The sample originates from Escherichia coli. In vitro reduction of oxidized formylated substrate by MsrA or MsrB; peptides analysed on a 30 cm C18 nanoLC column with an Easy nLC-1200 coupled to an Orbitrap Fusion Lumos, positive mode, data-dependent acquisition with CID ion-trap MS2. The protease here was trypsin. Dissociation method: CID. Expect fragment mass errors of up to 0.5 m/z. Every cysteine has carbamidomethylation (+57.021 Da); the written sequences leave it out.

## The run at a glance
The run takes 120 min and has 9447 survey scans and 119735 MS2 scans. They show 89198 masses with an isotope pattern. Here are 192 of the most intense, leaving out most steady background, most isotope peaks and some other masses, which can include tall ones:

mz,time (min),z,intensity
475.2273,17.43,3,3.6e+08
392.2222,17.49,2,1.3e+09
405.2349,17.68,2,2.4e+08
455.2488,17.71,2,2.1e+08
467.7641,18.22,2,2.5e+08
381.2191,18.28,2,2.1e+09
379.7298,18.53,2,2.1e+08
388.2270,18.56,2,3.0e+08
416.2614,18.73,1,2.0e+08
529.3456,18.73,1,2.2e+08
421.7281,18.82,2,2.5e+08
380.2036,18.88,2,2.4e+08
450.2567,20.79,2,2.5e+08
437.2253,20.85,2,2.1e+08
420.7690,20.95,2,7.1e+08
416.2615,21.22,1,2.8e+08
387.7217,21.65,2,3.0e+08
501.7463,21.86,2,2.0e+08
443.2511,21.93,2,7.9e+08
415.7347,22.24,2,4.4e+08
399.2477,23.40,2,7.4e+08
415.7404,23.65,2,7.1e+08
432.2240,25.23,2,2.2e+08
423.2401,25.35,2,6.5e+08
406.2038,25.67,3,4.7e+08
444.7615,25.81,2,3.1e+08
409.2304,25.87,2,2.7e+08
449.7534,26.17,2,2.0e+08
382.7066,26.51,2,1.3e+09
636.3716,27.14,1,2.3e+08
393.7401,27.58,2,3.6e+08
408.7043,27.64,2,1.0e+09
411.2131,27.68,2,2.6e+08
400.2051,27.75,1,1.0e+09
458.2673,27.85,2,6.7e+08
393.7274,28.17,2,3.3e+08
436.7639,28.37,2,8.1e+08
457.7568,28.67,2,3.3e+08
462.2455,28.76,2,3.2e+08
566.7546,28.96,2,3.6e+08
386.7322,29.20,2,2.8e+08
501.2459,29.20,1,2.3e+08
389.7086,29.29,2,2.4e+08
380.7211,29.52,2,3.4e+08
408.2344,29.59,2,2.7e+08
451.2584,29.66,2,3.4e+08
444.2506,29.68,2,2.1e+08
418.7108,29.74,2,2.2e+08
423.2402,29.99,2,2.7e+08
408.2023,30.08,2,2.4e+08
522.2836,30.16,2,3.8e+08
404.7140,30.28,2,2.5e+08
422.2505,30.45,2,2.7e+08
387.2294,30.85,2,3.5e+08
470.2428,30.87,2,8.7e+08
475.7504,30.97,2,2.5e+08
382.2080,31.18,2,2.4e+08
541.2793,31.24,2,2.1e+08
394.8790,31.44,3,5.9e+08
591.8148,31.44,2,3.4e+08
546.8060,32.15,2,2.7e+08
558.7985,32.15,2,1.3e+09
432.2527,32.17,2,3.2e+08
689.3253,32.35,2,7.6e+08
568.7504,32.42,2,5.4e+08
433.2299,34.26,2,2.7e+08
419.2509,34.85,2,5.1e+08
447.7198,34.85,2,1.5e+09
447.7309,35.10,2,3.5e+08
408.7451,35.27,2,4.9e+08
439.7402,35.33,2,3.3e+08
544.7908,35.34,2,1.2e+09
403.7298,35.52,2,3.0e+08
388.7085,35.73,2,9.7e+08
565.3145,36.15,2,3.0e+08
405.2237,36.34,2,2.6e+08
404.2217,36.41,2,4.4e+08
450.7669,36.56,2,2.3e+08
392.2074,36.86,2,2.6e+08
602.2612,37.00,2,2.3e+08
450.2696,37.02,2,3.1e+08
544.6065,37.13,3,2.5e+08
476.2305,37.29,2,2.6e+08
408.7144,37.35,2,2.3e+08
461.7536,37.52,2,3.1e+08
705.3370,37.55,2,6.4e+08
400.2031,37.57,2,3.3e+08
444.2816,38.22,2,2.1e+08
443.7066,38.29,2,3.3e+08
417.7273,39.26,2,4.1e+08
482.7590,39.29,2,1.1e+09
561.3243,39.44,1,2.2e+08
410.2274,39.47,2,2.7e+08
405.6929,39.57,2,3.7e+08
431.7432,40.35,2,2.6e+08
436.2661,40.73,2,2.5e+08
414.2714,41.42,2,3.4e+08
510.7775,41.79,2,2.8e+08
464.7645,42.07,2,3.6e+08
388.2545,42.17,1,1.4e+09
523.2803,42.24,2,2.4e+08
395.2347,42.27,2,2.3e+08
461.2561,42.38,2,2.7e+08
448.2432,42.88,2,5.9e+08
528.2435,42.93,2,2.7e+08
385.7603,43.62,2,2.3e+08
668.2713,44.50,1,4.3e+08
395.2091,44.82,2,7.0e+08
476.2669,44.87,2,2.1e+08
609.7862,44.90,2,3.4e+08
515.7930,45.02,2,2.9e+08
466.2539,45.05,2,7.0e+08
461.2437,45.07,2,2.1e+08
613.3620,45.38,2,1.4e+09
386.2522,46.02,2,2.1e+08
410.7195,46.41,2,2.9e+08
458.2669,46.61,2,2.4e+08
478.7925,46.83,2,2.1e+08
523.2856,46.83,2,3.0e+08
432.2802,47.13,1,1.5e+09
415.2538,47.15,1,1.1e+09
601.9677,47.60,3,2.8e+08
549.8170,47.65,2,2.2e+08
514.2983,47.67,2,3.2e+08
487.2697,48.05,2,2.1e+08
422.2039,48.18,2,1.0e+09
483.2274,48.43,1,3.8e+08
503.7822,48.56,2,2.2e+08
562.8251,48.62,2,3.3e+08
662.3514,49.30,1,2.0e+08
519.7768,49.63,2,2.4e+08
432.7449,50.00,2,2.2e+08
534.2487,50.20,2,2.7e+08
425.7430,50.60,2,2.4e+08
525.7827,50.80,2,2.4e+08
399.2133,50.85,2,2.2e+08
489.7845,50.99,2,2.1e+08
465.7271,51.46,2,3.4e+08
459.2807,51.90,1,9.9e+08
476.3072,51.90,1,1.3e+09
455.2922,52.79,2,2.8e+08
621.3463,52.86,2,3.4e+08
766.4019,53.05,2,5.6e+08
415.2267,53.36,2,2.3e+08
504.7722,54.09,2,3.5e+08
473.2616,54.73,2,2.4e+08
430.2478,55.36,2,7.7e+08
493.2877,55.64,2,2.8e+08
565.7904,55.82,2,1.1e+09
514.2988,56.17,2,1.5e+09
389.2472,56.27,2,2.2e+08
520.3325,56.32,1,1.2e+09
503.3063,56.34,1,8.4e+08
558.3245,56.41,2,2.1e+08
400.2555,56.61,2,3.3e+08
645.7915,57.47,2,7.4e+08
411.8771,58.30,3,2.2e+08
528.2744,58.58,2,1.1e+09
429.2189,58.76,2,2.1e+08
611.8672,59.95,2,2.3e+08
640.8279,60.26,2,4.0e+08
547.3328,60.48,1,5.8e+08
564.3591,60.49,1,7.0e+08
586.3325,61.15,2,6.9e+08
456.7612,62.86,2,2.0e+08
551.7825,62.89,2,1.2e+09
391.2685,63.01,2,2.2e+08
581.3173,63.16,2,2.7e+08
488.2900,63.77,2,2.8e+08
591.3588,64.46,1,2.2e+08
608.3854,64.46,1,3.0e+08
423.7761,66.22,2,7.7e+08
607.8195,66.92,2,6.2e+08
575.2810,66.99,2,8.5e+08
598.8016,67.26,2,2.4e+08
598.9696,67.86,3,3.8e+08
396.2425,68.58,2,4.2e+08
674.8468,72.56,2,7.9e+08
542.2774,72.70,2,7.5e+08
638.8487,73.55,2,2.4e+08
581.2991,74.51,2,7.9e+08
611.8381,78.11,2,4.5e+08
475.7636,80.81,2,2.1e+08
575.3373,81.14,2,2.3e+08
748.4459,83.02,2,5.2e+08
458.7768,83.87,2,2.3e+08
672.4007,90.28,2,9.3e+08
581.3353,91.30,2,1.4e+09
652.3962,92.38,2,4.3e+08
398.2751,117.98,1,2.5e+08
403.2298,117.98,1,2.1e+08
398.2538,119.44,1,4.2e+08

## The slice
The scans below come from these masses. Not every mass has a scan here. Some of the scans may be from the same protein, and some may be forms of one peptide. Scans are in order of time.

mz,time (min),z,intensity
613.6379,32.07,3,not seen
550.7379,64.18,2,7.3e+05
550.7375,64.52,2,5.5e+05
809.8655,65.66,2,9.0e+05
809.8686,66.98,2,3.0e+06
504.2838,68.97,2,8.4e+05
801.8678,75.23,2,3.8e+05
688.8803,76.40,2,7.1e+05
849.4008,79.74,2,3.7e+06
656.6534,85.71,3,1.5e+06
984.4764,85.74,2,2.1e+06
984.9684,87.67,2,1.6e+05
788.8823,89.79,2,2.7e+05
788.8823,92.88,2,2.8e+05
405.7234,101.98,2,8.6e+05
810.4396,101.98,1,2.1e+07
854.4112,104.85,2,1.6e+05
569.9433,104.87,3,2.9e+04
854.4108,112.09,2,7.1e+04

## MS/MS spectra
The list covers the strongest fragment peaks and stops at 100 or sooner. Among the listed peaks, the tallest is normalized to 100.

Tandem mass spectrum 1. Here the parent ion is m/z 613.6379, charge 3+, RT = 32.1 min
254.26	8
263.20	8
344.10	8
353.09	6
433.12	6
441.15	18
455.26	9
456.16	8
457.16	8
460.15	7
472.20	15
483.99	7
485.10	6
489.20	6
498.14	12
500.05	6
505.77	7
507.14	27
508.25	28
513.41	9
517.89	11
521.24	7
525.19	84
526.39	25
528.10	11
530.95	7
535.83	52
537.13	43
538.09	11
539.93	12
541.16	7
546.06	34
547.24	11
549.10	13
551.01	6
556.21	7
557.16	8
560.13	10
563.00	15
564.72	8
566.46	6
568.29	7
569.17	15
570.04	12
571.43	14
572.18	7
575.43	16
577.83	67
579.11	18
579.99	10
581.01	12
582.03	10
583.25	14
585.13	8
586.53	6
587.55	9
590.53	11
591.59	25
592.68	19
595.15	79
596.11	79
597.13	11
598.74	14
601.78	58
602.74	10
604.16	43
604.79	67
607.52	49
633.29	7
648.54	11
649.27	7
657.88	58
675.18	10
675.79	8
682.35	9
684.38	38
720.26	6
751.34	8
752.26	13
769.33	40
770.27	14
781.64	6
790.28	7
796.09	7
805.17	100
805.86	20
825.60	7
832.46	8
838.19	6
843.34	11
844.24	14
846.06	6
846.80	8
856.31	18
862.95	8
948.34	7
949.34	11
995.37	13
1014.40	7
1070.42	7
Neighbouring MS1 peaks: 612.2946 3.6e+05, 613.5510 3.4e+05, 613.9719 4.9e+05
What each peak is:
- y4+, 525.19
- y4++, 263.20
- y6+ +TW[Dioxidation], 844.24
- y8+ +PE, 1070.42
- y8++, 535.83
- y11++ +PLS, 684.38
- y13++ +NK, 805.17
- y14++ +D, 862.95
- b3+ +NDN, 344.10
- b4+ +K, 472.20
- b5+ +P, 569.17
- b6+ +L, 682.35
- b7+ +S, 769.33
- b9+ +PE, 995.37
- b9++, 498.14
- b10++ +T, 549.10
- b11++ +W[Dioxidation], 657.88
- y4-NH3+, 508.25
- b4-NH3+, 455.26
- b7-H2O+, 751.34
- b10-H2O++, 539.93
- y4+ M+1, 526.39
- b7+ M+1, 770.27
Match: NDNKPLSPETW[Dioxidation]QHLK - 85%

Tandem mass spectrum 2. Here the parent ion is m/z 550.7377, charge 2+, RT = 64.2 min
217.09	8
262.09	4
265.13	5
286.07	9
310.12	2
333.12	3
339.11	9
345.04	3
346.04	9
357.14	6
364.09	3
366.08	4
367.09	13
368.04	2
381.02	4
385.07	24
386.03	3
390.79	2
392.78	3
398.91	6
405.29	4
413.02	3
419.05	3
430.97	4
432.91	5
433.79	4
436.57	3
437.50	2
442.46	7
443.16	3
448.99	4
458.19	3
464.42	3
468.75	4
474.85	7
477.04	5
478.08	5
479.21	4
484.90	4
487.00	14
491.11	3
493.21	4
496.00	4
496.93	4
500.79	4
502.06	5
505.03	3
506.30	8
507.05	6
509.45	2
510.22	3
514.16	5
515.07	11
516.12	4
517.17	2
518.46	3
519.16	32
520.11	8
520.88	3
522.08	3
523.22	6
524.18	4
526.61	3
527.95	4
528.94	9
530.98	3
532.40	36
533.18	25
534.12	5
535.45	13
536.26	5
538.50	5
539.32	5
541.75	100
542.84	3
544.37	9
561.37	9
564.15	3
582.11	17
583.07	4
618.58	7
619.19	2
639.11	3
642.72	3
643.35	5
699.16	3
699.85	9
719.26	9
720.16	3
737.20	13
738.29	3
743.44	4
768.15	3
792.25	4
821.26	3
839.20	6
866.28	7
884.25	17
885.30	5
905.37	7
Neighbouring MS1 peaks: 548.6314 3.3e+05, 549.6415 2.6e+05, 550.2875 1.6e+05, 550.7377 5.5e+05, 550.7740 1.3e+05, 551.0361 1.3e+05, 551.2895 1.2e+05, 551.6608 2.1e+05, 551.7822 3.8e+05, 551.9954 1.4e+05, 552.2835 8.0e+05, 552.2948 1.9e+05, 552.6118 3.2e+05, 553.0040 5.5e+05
What each peak is:
- y2+ +DK, 262.09
- y3+ +A, 333.12
- y4+ +W, 519.16
- y5+ +W[Dioxidation], 737.20
- y6+ +F, 884.25
- b2+ +DT, 217.09
- b3+ +F, 364.09
- b4+ +W[Dioxidation], 582.11
- b5+ +W, 768.15
- b6+ +A, 839.20
- y5-H2O+, 719.26
- y6-H2O+, 866.28
- b3-H2O+, 346.04
- b4-H2O+, 564.15
- b6-H2O+, 821.26
- precursor-H2O++, 541.75
- y4+ M+1, 520.11
- b4+ M+1, 583.07
- y5+ M+1, 738.29
- y6+ M+1, 885.30
Match: DTFW[Dioxidation]WADK - 90%

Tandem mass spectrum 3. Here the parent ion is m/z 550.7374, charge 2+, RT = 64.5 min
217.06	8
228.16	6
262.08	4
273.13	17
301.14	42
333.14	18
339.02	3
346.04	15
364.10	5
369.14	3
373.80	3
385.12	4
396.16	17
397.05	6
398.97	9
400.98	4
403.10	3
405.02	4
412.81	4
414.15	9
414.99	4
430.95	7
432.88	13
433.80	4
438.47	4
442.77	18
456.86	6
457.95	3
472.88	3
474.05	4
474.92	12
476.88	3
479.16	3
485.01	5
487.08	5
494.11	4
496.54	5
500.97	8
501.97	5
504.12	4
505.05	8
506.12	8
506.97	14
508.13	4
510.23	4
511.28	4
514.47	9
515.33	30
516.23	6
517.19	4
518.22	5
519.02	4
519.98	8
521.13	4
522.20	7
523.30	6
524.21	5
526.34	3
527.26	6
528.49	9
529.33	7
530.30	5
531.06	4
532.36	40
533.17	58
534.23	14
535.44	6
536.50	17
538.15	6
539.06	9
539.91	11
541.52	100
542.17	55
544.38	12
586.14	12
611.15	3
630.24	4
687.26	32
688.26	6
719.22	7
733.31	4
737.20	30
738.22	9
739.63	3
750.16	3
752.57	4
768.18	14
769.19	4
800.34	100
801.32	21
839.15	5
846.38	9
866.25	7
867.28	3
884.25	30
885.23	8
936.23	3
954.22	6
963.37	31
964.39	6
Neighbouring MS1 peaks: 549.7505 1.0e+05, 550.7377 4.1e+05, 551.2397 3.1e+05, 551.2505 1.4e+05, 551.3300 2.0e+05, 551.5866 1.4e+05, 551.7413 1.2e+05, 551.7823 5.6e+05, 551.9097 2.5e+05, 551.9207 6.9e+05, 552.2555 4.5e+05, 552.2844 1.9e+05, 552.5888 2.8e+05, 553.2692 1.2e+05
What each peak is:
- y2+ +DK, 262.08
- y3+ +A, 333.14
- y5+ +WW[Dioxidation], 737.20
- y6+ +F, 884.25
- y6++, 442.77
- b2+ +DT, 217.06
- b3+ +F, 364.10
- b5+ +WW[Dioxidation], 768.18
- b6+ +A, 839.15
- b7+ +D, 954.22
- y5-H2O+, 719.22
- y6-H2O+, 866.25
- b3-H2O+, 346.04
- b5-H2O+, 750.16
- b7-H2O+, 936.23
- precursor-H2O++, 541.52
- y5+ M+1, 738.22
- b5+ M+1, 769.19
- y6+ M+1, 885.23
Match: DTFWW[Dioxidation]ADK - 50% or DTFW[Dioxidation]WADK - 40%
Positional isomers that this scan does not fully resolve.

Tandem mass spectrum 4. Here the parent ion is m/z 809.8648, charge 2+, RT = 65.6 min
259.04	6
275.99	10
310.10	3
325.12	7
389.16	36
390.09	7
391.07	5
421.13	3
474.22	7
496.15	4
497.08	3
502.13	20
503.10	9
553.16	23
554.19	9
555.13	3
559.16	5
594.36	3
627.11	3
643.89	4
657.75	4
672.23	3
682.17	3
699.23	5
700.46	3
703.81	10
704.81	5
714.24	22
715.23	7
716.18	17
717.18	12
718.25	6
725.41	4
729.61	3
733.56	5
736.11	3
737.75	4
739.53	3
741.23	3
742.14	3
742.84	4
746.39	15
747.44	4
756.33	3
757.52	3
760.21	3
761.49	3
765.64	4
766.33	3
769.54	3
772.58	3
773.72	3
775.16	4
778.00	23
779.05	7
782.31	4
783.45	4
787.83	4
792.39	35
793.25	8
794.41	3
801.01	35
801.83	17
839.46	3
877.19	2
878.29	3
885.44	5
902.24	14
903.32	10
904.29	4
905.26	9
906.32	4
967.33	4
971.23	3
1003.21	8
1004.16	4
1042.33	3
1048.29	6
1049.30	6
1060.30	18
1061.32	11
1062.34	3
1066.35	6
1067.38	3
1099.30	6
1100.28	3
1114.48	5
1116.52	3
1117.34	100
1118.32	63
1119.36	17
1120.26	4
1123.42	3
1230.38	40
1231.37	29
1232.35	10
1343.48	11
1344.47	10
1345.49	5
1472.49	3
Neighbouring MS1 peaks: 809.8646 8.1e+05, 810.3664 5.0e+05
What each peak is:
- y2+ +M[Dioxidation]K, 310.10
- y4+ +GE, 496.15
- y5+ +G, 553.16
- y6+ +Y, 716.18
- y7+ +W, 902.24
- y8+ +T, 1003.21
- y9+ +G, 1060.30
- y10+ +G, 1117.34
- y11+ +I, 1230.38
- y12+ +L, 1343.48
- y12++, 672.23
- b2+ +M[Oxidation]Q, 275.99
- b3+ +L, 389.16
- b4+ +I, 502.13
- b5+ +G, 559.16
- b9+, 1066.35
- b10+ +G, 1123.42
- b13+ +GEM[Dioxidation], 1472.49
- y3-H2O+, 421.13
- y9-H2O+, 1042.33
- y10-H2O+, 1099.30
- b2-NH3+, 259.04
- b9-H2O+, 1048.29
- b9-NH3+, 1049.30
- a4+, 474.22
- precursor-H2O++, 801.01
- b3+ M+1, 390.09
- b4+ M+1, 503.10
- y5+ M+1, 554.19
- y8+ M+1, 1004.16
- y9+ M+1, 1061.32
- b9+ M+1, 1067.38
- y10+ M+1, 1118.32
- y11+ M+1, 1231.37
- y12+ M+1, 1344.47
Match: M[Oxidation]QLIGGTWYGGEM[Dioxidation]K - 90%

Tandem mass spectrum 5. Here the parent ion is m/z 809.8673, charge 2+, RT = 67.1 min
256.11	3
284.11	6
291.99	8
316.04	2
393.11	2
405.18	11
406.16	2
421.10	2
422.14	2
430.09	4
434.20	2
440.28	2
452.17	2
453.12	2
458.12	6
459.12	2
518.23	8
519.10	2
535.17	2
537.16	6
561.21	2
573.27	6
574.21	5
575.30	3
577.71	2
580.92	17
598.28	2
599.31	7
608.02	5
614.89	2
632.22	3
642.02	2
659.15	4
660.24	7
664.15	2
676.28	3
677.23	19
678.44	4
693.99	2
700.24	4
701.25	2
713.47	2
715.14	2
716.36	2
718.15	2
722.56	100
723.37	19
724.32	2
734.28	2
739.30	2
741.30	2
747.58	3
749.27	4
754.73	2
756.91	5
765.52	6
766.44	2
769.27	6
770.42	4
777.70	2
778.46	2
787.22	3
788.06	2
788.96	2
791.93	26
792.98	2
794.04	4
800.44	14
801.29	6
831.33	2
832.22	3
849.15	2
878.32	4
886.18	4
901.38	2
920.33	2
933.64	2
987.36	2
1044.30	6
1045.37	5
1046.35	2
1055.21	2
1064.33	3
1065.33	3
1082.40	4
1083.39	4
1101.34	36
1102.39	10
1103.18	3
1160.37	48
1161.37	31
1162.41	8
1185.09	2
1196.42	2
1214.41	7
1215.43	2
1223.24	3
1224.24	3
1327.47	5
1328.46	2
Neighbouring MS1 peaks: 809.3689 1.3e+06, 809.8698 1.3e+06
What each peak is:
- y5+, 537.16
- y6+ +Y, 700.24
- y7+ +W, 886.18
- y9+ +GT, 1044.30
- y10+ +G, 1101.34
- y11+ +I, 1214.41
- y12+ +L, 1327.47
- b2+ +M[Dioxidation]Q, 291.99
- b3+ +L, 405.18
- b4+ +I, 518.23
- b6+ +GG, 632.22
- b9+ +TWY, 1082.40
- y10-H2O+, 1083.39
- b8-H2O+, 901.38
- b9-H2O+, 1064.33
- precursor-H2O++, 800.44
- y6+ M+1, 701.25
- y10+ M+1, 1102.39
- y11+ M+1, 1215.43
- y12+ M+1, 1328.46
Match: M[Dioxidation]QLIGGTWYGGEM[Oxidation]K - 90%

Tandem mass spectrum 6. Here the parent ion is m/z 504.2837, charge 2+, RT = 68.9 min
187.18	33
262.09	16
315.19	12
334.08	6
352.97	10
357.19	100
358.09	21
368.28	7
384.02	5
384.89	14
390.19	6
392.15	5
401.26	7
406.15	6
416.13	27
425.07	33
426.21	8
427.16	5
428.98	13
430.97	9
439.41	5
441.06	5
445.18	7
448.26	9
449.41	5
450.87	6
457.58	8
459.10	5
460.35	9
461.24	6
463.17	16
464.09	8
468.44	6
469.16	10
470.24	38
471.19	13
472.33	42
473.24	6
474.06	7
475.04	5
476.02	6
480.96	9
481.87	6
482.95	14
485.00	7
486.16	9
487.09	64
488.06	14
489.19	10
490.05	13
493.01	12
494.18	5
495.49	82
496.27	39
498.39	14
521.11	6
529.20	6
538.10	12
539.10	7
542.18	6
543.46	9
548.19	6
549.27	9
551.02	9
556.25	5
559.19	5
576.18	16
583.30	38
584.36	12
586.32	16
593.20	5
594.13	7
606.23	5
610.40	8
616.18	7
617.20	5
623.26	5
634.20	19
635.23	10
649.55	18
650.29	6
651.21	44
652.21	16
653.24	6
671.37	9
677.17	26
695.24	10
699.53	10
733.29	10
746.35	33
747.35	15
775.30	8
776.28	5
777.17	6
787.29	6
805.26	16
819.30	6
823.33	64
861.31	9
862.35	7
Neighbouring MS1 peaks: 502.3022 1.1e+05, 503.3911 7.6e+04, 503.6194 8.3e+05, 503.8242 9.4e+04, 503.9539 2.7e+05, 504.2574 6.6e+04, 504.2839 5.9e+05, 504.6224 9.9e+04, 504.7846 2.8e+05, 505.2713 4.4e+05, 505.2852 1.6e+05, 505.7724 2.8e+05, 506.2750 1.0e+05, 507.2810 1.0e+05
What each peak is:
- y3+ +PLK, 357.19
- y4+ +L, 470.24
- y5+ +L, 583.30
- y6+ +Y, 746.35
- b2+ +M[Oxidation]N, 262.09
- b3+ +Y, 425.07
- b4+ +L, 538.10
- b5+ +L, 651.21
- b7+ +PL, 861.31
- b4-NH3+, 521.11
- b5-NH3+, 634.20
- a5+, 623.26
- precursor-H2O++, 495.49
- y3+ M+1, 358.09
- b3+ M+1, 426.21
- y4+ M+1, 471.19
- y5+ M+1, 584.36
- b5-NH3+ M+1, 635.23
- b5+ M+1, 652.21
- y6+ M+1, 747.35
Match: M[Oxidation]NYLLPLK - 99%

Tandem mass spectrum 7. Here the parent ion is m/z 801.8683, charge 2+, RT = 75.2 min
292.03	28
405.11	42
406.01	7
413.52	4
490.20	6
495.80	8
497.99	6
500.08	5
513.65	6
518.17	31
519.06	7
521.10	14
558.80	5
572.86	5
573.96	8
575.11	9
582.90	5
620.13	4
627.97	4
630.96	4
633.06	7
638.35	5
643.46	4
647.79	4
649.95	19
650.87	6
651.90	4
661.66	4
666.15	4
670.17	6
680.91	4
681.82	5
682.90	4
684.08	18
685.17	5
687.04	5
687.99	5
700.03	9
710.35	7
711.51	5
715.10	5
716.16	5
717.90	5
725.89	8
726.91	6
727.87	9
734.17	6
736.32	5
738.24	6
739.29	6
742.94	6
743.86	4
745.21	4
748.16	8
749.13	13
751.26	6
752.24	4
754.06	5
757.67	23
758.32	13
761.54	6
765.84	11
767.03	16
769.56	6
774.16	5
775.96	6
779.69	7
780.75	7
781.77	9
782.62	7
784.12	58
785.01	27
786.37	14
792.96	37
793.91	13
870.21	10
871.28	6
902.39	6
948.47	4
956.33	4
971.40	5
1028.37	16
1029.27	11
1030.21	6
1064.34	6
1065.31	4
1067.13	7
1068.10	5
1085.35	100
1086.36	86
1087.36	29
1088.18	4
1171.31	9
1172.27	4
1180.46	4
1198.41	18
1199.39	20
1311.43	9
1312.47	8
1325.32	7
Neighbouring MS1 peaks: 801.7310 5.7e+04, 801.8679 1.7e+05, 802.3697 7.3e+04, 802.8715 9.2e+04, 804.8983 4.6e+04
Compared with scan 5, the neutral mass is about 16.00 Da lighter. The peaks in common include that scan's b2+, b3+ and b4+. Shifted by that mass: that scan's y5+ to 521.10, y6+ to 684.08, y7+ to 870.21, y9+ to 1028.37, y10+ to 1085.35.
What each peak is:
- y5+, 521.10
- y6+ +Y, 684.08
- y7+ +W, 870.21
- y8+ +T, 971.40
- y9+ +G, 1028.37
- y10+ +G, 1085.35
- y11+ +I, 1198.41
- y12+ +L, 1311.43
- b2+ +M[Dioxidation]Q, 292.03
- b3+ +L, 405.11
- b4+ +I, 518.17
- b5+ +G, 575.11
- y6-H2O+, 666.15
- y11-H2O+, 1180.46
- b4-H2O+, 500.08
- b8-NH3+, 902.39
- b9-H2O+, 1064.34
- a4+, 490.20
- precursor-H2O++, 792.96
- b3+ M+1, 406.01
- b4+ M+1, 519.06
- y6+ M+1, 685.17
- y7+ M+1, 871.28
- y9+ M+1, 1029.27
- y10+ M+1, 1086.36
- y12+ M+1, 1312.47
Match: M[Dioxidation]QLIGGTWYGGEMK - 85%

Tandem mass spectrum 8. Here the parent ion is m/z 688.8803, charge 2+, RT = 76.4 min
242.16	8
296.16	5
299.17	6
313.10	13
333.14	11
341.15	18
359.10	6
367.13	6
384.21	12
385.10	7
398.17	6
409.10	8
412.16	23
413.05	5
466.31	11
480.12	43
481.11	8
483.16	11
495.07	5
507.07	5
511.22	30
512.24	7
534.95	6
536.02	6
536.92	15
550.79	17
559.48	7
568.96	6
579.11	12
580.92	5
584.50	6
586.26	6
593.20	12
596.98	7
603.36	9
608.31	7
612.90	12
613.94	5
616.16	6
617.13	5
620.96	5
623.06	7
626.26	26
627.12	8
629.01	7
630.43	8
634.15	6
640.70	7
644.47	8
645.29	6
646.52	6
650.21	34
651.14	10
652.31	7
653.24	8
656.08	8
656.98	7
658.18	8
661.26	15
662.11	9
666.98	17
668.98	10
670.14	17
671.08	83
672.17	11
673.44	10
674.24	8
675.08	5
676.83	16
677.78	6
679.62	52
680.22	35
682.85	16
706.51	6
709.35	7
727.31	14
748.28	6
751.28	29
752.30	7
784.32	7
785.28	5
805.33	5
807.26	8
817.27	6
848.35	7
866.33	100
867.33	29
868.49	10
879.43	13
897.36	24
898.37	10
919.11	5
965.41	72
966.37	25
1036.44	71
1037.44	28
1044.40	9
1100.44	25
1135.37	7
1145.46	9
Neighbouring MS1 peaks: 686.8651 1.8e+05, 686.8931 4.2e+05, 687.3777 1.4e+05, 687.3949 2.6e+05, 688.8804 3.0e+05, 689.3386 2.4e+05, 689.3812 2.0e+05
What each peak is:
- y3+ +TGR, 333.14
- y4+ +F, 480.12
- y5+ +I, 593.20
- y6+ +G, 650.21
- y7+ +T, 751.28
- y8+ +D, 866.33
- y9+ +V, 965.41
- y10+ +A, 1036.44
- b3+ +LGA, 242.16
- b4+ +V, 341.15
- b5+ +A, 412.16
- b6+ +V, 511.22
- b7+ +D, 626.26
- b8+ +T, 727.31
- b9+ +G, 784.32
- b10+ +I, 897.36
- b11+ +F, 1044.40
- b12+ +T, 1145.46
- y8-H2O+, 848.35
- b7-H2O+, 608.31
- b8-H2O+, 709.35
- b10-H2O+, 879.43
- a4+, 313.10
- a5+, 384.21
- y9++ or a6+, 483.16
- precursor-H2O++, 679.62
- b5+ M+1, 413.05
- y4+ M+1, 481.11
- b6+ M+1, 512.24
- b7+ M+1, 627.12
- y6+ M+1, 651.14
- y7+ M+1, 752.30
- y8+ M+1, 867.33
- b10+ M+1, 898.37
- y9+ M+1, 966.37
- y10+ M+1, 1037.44
Match: LGAVAVDTGIFTGR - 99%

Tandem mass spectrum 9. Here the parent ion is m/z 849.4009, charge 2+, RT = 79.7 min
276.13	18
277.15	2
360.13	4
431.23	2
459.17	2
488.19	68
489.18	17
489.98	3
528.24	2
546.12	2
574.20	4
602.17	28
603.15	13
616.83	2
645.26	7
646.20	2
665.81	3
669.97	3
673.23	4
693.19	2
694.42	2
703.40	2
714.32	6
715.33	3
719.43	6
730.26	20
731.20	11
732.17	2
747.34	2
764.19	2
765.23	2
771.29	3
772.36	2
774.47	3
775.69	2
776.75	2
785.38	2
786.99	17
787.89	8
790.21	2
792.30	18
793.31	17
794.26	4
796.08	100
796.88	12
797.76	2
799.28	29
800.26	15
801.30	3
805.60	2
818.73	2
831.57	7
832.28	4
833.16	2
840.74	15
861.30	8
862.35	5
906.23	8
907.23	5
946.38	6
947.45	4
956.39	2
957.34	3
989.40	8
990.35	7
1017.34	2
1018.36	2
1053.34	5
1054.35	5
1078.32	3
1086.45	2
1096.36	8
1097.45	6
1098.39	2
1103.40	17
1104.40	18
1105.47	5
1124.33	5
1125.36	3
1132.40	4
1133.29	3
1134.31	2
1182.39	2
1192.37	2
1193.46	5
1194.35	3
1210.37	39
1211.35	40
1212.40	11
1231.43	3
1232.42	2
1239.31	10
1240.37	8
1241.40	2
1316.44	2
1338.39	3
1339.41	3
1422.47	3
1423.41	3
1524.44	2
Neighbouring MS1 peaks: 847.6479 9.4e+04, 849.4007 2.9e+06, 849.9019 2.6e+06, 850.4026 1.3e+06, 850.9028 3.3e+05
What each peak is: no assignments
Match: unknown

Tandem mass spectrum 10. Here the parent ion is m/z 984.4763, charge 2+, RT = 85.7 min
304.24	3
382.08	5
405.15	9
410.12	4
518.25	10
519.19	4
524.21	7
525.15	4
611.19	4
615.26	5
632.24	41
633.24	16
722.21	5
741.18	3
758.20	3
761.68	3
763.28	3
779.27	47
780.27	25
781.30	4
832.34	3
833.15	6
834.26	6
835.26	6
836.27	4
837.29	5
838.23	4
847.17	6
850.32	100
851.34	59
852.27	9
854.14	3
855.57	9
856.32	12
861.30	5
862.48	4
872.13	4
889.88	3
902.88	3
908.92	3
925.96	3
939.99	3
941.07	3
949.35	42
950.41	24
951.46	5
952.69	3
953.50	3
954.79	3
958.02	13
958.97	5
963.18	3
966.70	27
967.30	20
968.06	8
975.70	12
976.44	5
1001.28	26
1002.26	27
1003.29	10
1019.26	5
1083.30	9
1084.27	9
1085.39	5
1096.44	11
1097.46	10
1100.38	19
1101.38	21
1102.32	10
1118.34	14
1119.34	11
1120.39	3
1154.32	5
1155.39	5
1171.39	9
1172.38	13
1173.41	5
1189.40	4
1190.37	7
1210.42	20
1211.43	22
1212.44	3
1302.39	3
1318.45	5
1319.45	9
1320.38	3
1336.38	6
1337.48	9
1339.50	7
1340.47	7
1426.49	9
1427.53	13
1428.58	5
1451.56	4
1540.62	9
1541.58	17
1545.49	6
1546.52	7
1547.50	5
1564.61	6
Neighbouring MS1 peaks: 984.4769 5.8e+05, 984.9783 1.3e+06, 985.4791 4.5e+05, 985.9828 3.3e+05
What each peak is:
- y3+ +TER, 405.15
- y4+ +L, 518.25
- y5+ +N, 632.24
- y6+ +F, 779.27
- y7+ +A, 850.32
- y8+ +V, 949.35
- y9+ +F, 1096.44
- y10+ +N, 1210.42
- y11+ +E, 1339.50
- y12+ +S, 1426.49
- y13+ +N, 1540.62
- y15++ +GL, 856.32
- b7+, 758.20
- b8+ +N, 872.13
- b9+ +F, 1019.26
- b10+ +V, 1118.34
- b11+ +A, 1189.40
- b12+ +F, 1336.38
- y5-NH3+, 615.26
- y7-H2O+, 832.34
- b4-H2O+, 410.12
- b5-H2O+, 524.21
- b6-H2O+, 611.19
- b7-NH3+, 741.18
- b8-H2O+, 854.14
- b9-H2O+, 1001.28
- b9-NH3+, 1002.26
- b10-H2O+, 1100.38
- b10-NH3+, 1101.38
- b11-H2O+, 1171.39
- b11-NH3+, 1172.38
- b12-H2O+, 1318.45
- b12-NH3+, 1319.45
- b14-NH3+, 1546.52
- y4+ M+1, 519.19
- y5+ M+1, 633.24
- y6+ M+1, 780.27
- y7+ M+1, 851.34
- y8+ M+1, 950.41
- b9-NH3+ M+1, 1003.29
- b10-NH3+ M+1, 1102.32
- b10+ M+1, 1119.34
- b11-NH3+ M+1, 1173.41
- b12-NH3+ M+1, 1320.38
- b14-NH3+ M+1, 1547.50
Match: EQGLNSENFVAFNLTER - 99%

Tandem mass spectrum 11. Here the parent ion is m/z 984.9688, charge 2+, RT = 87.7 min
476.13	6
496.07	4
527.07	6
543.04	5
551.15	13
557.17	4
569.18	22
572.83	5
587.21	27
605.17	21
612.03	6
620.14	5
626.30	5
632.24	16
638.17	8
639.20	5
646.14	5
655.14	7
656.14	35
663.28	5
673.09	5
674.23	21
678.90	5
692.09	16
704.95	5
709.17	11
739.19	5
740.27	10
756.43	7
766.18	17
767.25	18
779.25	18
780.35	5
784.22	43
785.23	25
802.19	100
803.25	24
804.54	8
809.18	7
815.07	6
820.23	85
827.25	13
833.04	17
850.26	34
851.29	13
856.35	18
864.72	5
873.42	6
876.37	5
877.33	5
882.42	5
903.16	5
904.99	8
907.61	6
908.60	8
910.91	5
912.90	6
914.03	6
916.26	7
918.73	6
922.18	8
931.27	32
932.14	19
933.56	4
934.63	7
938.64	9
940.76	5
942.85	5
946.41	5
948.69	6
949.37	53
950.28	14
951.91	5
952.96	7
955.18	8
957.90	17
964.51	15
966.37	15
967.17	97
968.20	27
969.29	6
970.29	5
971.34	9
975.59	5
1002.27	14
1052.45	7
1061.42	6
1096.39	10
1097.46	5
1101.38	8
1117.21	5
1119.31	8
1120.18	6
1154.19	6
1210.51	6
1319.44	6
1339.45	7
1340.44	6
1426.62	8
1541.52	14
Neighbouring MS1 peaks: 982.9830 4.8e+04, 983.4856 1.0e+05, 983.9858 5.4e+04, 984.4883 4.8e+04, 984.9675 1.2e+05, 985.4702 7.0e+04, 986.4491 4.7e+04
Relative to scan 10, the neutral mass is about 0.98 Da heavier. Recurring here: scan 10's y5+, y6+, y7+, y8+, y9+, y10+, y11+ and y12+.
What each peak is:
- y5+, 632.24
- y6+ +F, 779.25
- y7+ +A, 850.26
- y8+ +V, 949.37
- y9+ +F, 1096.39
- y10+ +N, 1210.51
- y11+ +E, 1339.45
- y12+ +S, 1426.62
- y13+ +N[Deamidated], 1541.52
- b5+, 543.04
- b8+ +SEN, 873.42
- b10+ +FV, 1119.31
- b6-H2O+, 612.03
- b9-H2O+, 1002.27
- b10-H2O+, 1101.38
- b12-H2O+, 1319.44
- y15++ or b8-NH3+, 856.35
- y6+ M+1, 780.35
- y7+ M+1, 851.29
- y8+ M+1, 950.28
- y9+ M+1, 1097.46
- b10+ M+1, 1120.18
- y11+ M+1, 1340.44
Match: EQGLN[Deamidated]SENFVAFNLTER - 85% or EQ[Deamidated]GLNSENFVAFNLTER - 5% or EQGLNSEN[Deamidated]FVAFNLTER - 5%
Positional isomers that this scan does not fully resolve.

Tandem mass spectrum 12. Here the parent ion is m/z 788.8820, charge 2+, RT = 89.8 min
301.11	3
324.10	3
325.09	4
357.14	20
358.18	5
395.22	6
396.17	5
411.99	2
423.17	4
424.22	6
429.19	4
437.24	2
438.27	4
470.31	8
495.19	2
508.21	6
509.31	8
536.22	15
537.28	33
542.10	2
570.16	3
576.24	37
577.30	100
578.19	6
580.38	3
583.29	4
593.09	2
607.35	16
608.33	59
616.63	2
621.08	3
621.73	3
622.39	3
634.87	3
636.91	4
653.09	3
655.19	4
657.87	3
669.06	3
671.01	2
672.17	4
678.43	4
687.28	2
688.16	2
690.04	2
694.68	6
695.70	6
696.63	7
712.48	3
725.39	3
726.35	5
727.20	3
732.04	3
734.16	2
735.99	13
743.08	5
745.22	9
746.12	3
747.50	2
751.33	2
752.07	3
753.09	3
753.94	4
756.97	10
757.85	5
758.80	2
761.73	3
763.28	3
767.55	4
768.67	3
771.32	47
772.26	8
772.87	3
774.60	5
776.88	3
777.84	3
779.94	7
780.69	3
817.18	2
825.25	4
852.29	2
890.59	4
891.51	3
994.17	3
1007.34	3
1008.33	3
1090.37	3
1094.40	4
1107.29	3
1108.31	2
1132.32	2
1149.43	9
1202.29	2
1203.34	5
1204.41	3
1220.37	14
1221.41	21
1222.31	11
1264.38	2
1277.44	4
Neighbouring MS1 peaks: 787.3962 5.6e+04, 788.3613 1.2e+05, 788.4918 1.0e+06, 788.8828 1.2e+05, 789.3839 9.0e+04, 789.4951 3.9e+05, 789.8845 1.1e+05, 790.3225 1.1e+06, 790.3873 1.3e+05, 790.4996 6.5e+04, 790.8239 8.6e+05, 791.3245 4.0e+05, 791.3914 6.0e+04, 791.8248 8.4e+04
Relative to scan 6, the neutral mass is about 569.20 Da heavier. Recurring here: that scan's y3+, y4+ and y5+. Shifted by that mass: scan 6's b3+ to 994.17 (b8+ here), b4+ to 1107.29 (b9+ here), b5+ to 1220.37 (b10+ here).
What each peak is:
- y3+ +PLK, 357.14
- y4+ +L, 470.31
- y5+ +L, 583.29
- b4+, 423.17
- b5+ +M[Oxidation], 570.16
- b8+ +M[Oxidation]NY, 994.17
- b9+ +L, 1107.29
- b10+ +L, 1220.37
- b9-NH3+, 1090.37
- a5+, 542.10
- y3+ M+1, 358.18
- b9+ M+1, 1108.31
Match: GMFSM[Oxidation]M[Oxidation]NYLLPLK - 90%

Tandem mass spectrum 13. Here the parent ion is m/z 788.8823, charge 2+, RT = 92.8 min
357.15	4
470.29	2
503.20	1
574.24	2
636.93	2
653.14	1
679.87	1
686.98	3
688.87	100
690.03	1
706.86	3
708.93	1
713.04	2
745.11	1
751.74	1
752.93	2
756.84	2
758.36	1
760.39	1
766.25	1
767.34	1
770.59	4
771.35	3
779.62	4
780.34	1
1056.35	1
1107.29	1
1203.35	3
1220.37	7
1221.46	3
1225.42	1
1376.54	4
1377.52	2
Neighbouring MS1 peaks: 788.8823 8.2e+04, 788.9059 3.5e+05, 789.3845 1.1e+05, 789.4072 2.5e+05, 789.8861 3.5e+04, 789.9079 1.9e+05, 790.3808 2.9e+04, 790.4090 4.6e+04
Same precursor as scan 12, but 3 min later. A modification may sit on another residue here, which would move the fragments between the two sites. The peaks in common include scan 12's b10+, y3+ and y4+.
What each peak is:
- y3+ +PLK, 357.15
- y4+ +L, 470.29
- y11++, 686.98
- b10+, 1220.37
- b10-NH3+, 1203.35
- precursor-H2O++, 779.62
- b10+ M+1, 1221.46
Match: GM[Oxidation]FSMM[Oxidation]NYLLPLK - 50% or GM[Oxidation]FSM[Oxidation]MNYLLPLK - 35%
Positional isomers that this scan does not fully resolve.

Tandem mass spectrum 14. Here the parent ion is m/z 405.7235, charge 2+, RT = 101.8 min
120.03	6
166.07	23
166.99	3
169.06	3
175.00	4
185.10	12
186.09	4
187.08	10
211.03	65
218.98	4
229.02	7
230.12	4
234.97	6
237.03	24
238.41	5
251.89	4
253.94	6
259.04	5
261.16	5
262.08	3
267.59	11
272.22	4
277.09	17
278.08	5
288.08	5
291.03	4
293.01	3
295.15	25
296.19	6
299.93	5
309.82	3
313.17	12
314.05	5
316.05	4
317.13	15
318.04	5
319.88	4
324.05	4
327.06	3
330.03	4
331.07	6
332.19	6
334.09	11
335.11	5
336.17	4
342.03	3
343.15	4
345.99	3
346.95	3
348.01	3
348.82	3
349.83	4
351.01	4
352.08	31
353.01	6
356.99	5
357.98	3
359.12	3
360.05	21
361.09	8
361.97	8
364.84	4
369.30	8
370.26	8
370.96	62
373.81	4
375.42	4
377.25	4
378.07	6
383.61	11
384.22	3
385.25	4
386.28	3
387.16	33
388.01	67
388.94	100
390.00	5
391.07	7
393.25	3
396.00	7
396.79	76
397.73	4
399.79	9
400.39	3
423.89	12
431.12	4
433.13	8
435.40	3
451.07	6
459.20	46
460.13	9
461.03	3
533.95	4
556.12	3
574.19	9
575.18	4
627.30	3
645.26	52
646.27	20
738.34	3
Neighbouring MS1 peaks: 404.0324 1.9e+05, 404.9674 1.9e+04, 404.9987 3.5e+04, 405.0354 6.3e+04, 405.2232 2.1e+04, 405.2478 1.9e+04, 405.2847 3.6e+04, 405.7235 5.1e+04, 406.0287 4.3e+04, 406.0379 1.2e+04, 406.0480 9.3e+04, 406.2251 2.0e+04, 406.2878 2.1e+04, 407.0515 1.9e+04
What each peak is:
- y1+ +F, 166.07
- y2+ +A, 237.03
- y3+ +D, 352.08
- b2+ +LF, 261.16
- b3+ +V, 360.05
- b4+ +V, 459.20
- b5+ +D, 574.19
- b6+ +A, 645.26
- y2-H2O+, 218.98
- y3-H2O+, 334.09
- y4-H2O+, 433.13
- b6-H2O+, 627.30
- a3+, 332.19
- precursor-H2O++, 396.79
- immonium F, 120.03
- y3+ M+1, 353.01
- b4+ M+1, 460.13
- b5+ M+1, 575.18
- b6+ M+1, 646.27
Match: LFVVDAF - 95%

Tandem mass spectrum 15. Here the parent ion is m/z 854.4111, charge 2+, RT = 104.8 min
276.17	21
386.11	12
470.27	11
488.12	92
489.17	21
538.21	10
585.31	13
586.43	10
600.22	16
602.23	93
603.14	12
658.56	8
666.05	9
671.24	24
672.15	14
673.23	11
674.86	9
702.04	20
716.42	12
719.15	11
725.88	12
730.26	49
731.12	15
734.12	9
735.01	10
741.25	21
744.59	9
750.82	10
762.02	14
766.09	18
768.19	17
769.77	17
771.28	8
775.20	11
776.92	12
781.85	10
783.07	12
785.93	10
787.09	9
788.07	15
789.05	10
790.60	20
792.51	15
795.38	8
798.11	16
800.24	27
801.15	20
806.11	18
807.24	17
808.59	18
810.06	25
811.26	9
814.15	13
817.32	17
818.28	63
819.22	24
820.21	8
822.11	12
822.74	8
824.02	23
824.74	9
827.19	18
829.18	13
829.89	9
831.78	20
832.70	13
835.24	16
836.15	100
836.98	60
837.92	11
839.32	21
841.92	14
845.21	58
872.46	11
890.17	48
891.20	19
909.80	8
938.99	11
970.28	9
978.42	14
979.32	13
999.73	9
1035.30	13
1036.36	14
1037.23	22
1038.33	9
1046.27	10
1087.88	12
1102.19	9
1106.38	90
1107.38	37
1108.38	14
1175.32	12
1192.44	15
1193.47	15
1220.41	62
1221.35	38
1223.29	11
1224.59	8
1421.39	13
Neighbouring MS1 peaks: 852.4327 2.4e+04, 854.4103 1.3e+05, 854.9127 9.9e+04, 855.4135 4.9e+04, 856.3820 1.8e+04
What each peak is:
- y2+ +TR, 276.17
- y4+ +PD, 488.12
- y5+ +N, 602.23
- y6+ +A, 673.23
- y7+ +G, 730.26
- y8+ +C, 890.17
- y9+ +F, 1037.23
- y10+ +A, 1108.38
- y11+ +D, 1223.29
- y13+ +VV, 1421.39
- b3+ +[Delta:H(2)C(2)]-LFV, 386.11
- b5+ +VD, 600.22
- b6+ +A, 671.24
- b7+ +F, 818.28
- b8+ +C, 978.42
- b9+ +G, 1035.30
- b10+ +A, 1106.38
- b11+ +N, 1220.41
- precursor-H2O++, 845.21
- y4+ M+1, 489.17
- y5+ M+1, 603.14
- b6+ M+1, 672.15
- y7+ M+1, 731.12
- b7+ M+1, 819.22
- y8+ M+1, 891.20
- y9+ M+1, 1038.33
- b10+ M+1, 1107.38
- b11+ M+1, 1221.35
Match: [Delta:H(2)C(2)]-LFVVDAFCGANPDTR - 85%

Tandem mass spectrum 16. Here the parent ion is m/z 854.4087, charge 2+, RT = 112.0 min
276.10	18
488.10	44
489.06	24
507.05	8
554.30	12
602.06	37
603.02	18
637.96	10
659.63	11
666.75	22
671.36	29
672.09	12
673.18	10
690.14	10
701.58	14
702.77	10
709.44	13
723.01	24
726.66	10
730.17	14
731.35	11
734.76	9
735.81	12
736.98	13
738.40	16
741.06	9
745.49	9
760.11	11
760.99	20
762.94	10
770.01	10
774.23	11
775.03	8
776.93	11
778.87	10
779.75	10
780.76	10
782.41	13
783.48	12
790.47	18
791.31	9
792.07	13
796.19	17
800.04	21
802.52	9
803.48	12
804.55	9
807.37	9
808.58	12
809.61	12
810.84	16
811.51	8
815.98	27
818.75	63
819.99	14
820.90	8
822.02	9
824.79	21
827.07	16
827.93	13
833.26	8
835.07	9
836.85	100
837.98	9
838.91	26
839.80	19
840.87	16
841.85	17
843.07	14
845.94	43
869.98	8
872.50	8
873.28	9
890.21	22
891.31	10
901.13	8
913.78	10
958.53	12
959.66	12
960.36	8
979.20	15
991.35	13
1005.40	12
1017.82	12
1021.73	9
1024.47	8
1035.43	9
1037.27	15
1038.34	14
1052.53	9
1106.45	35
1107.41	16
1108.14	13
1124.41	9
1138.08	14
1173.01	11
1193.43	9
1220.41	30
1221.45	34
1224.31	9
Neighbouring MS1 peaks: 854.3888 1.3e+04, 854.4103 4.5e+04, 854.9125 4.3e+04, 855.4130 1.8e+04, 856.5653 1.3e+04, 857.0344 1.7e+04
Same precursor as scan 15, but 7 min later. Shared peaks include scan 15's b10+, b11+, y2+, y4+, y5+, y7+, y8+ and y9+.
What each peak is:
- y2+ +TR, 276.10
- y4+ +PD, 488.10
- y5+ +N, 602.06
- y7+ +GA, 730.17
- y8+ +C, 890.21
- y9+ +F, 1037.27
- b6+, 671.36
- b9+ +FCG, 1035.43
- b10+ +A, 1106.45
- b11+ +N, 1220.41
- b8-H2O+, 960.36
- y5+ M+1, 603.02
- y8+ M+1, 891.31
- b10+ M+1, 1107.41
Match: [Delta:H(2)C(2)]-LFVVDAFCGANPDTR - 85%

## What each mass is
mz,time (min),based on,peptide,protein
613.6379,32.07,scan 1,NDNKPLSPETW[Dioxidation]QHLK,pckA
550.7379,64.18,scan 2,DTFW[Dioxidation]WADK,pckA
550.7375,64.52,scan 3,DTFWW[Dioxidation]ADK (site uncertain),pckA
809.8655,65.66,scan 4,M[Oxidation]QLIGGTWYGGEM[Dioxidation]K,pckA
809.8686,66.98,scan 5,M[Dioxidation]QLIGGTWYGGEM[Oxidation]K,pckA
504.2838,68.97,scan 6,M[Oxidation]NYLLPLK,pckA
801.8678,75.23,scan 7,M[Dioxidation]QLIGGTWYGGEMK,pckA
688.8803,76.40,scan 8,LGAVAVDTGIFTGR,pckA
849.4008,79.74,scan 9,unknown,-
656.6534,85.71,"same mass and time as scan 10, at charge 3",EQGLNSENFVAFNLTER,pckA
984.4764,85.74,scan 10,EQGLNSENFVAFNLTER,pckA
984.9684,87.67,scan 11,EQGLN[Deamidated]SENFVAFNLTER (site uncertain),pckA
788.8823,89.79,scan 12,GMFSM[Oxidation]M[Oxidation]NYLLPLK,pckA
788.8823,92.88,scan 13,GM[Oxidation]FSMM[Oxidation]NYLLPLK (site uncertain),pckA
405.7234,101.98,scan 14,LFVVDAF,pckA
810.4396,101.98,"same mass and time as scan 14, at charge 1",LFVVDAF,pckA
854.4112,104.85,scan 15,[Delta:H(2)C(2)]-LFVVDAFCGANPDTR,pckA
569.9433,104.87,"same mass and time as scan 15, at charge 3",[Delta:H(2)C(2)]-LFVVDAFCGANPDTR,pckA
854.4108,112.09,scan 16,[Delta:H(2)C(2)]-LFVVDAFCGANPDTR,pckA

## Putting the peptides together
- Scans 1, 2, 3, 4, 5, 6, 7, 8, 10, 11, 12, 13, 14, 15 and 16: 9 peptides of Phosphoenolpyruvate carboxykinase (ATP) (pckA, P22259). These scans cover residues 52-65, 80-87, 92-106, 118-132, 182-212 and 214-226 of its 540 residues.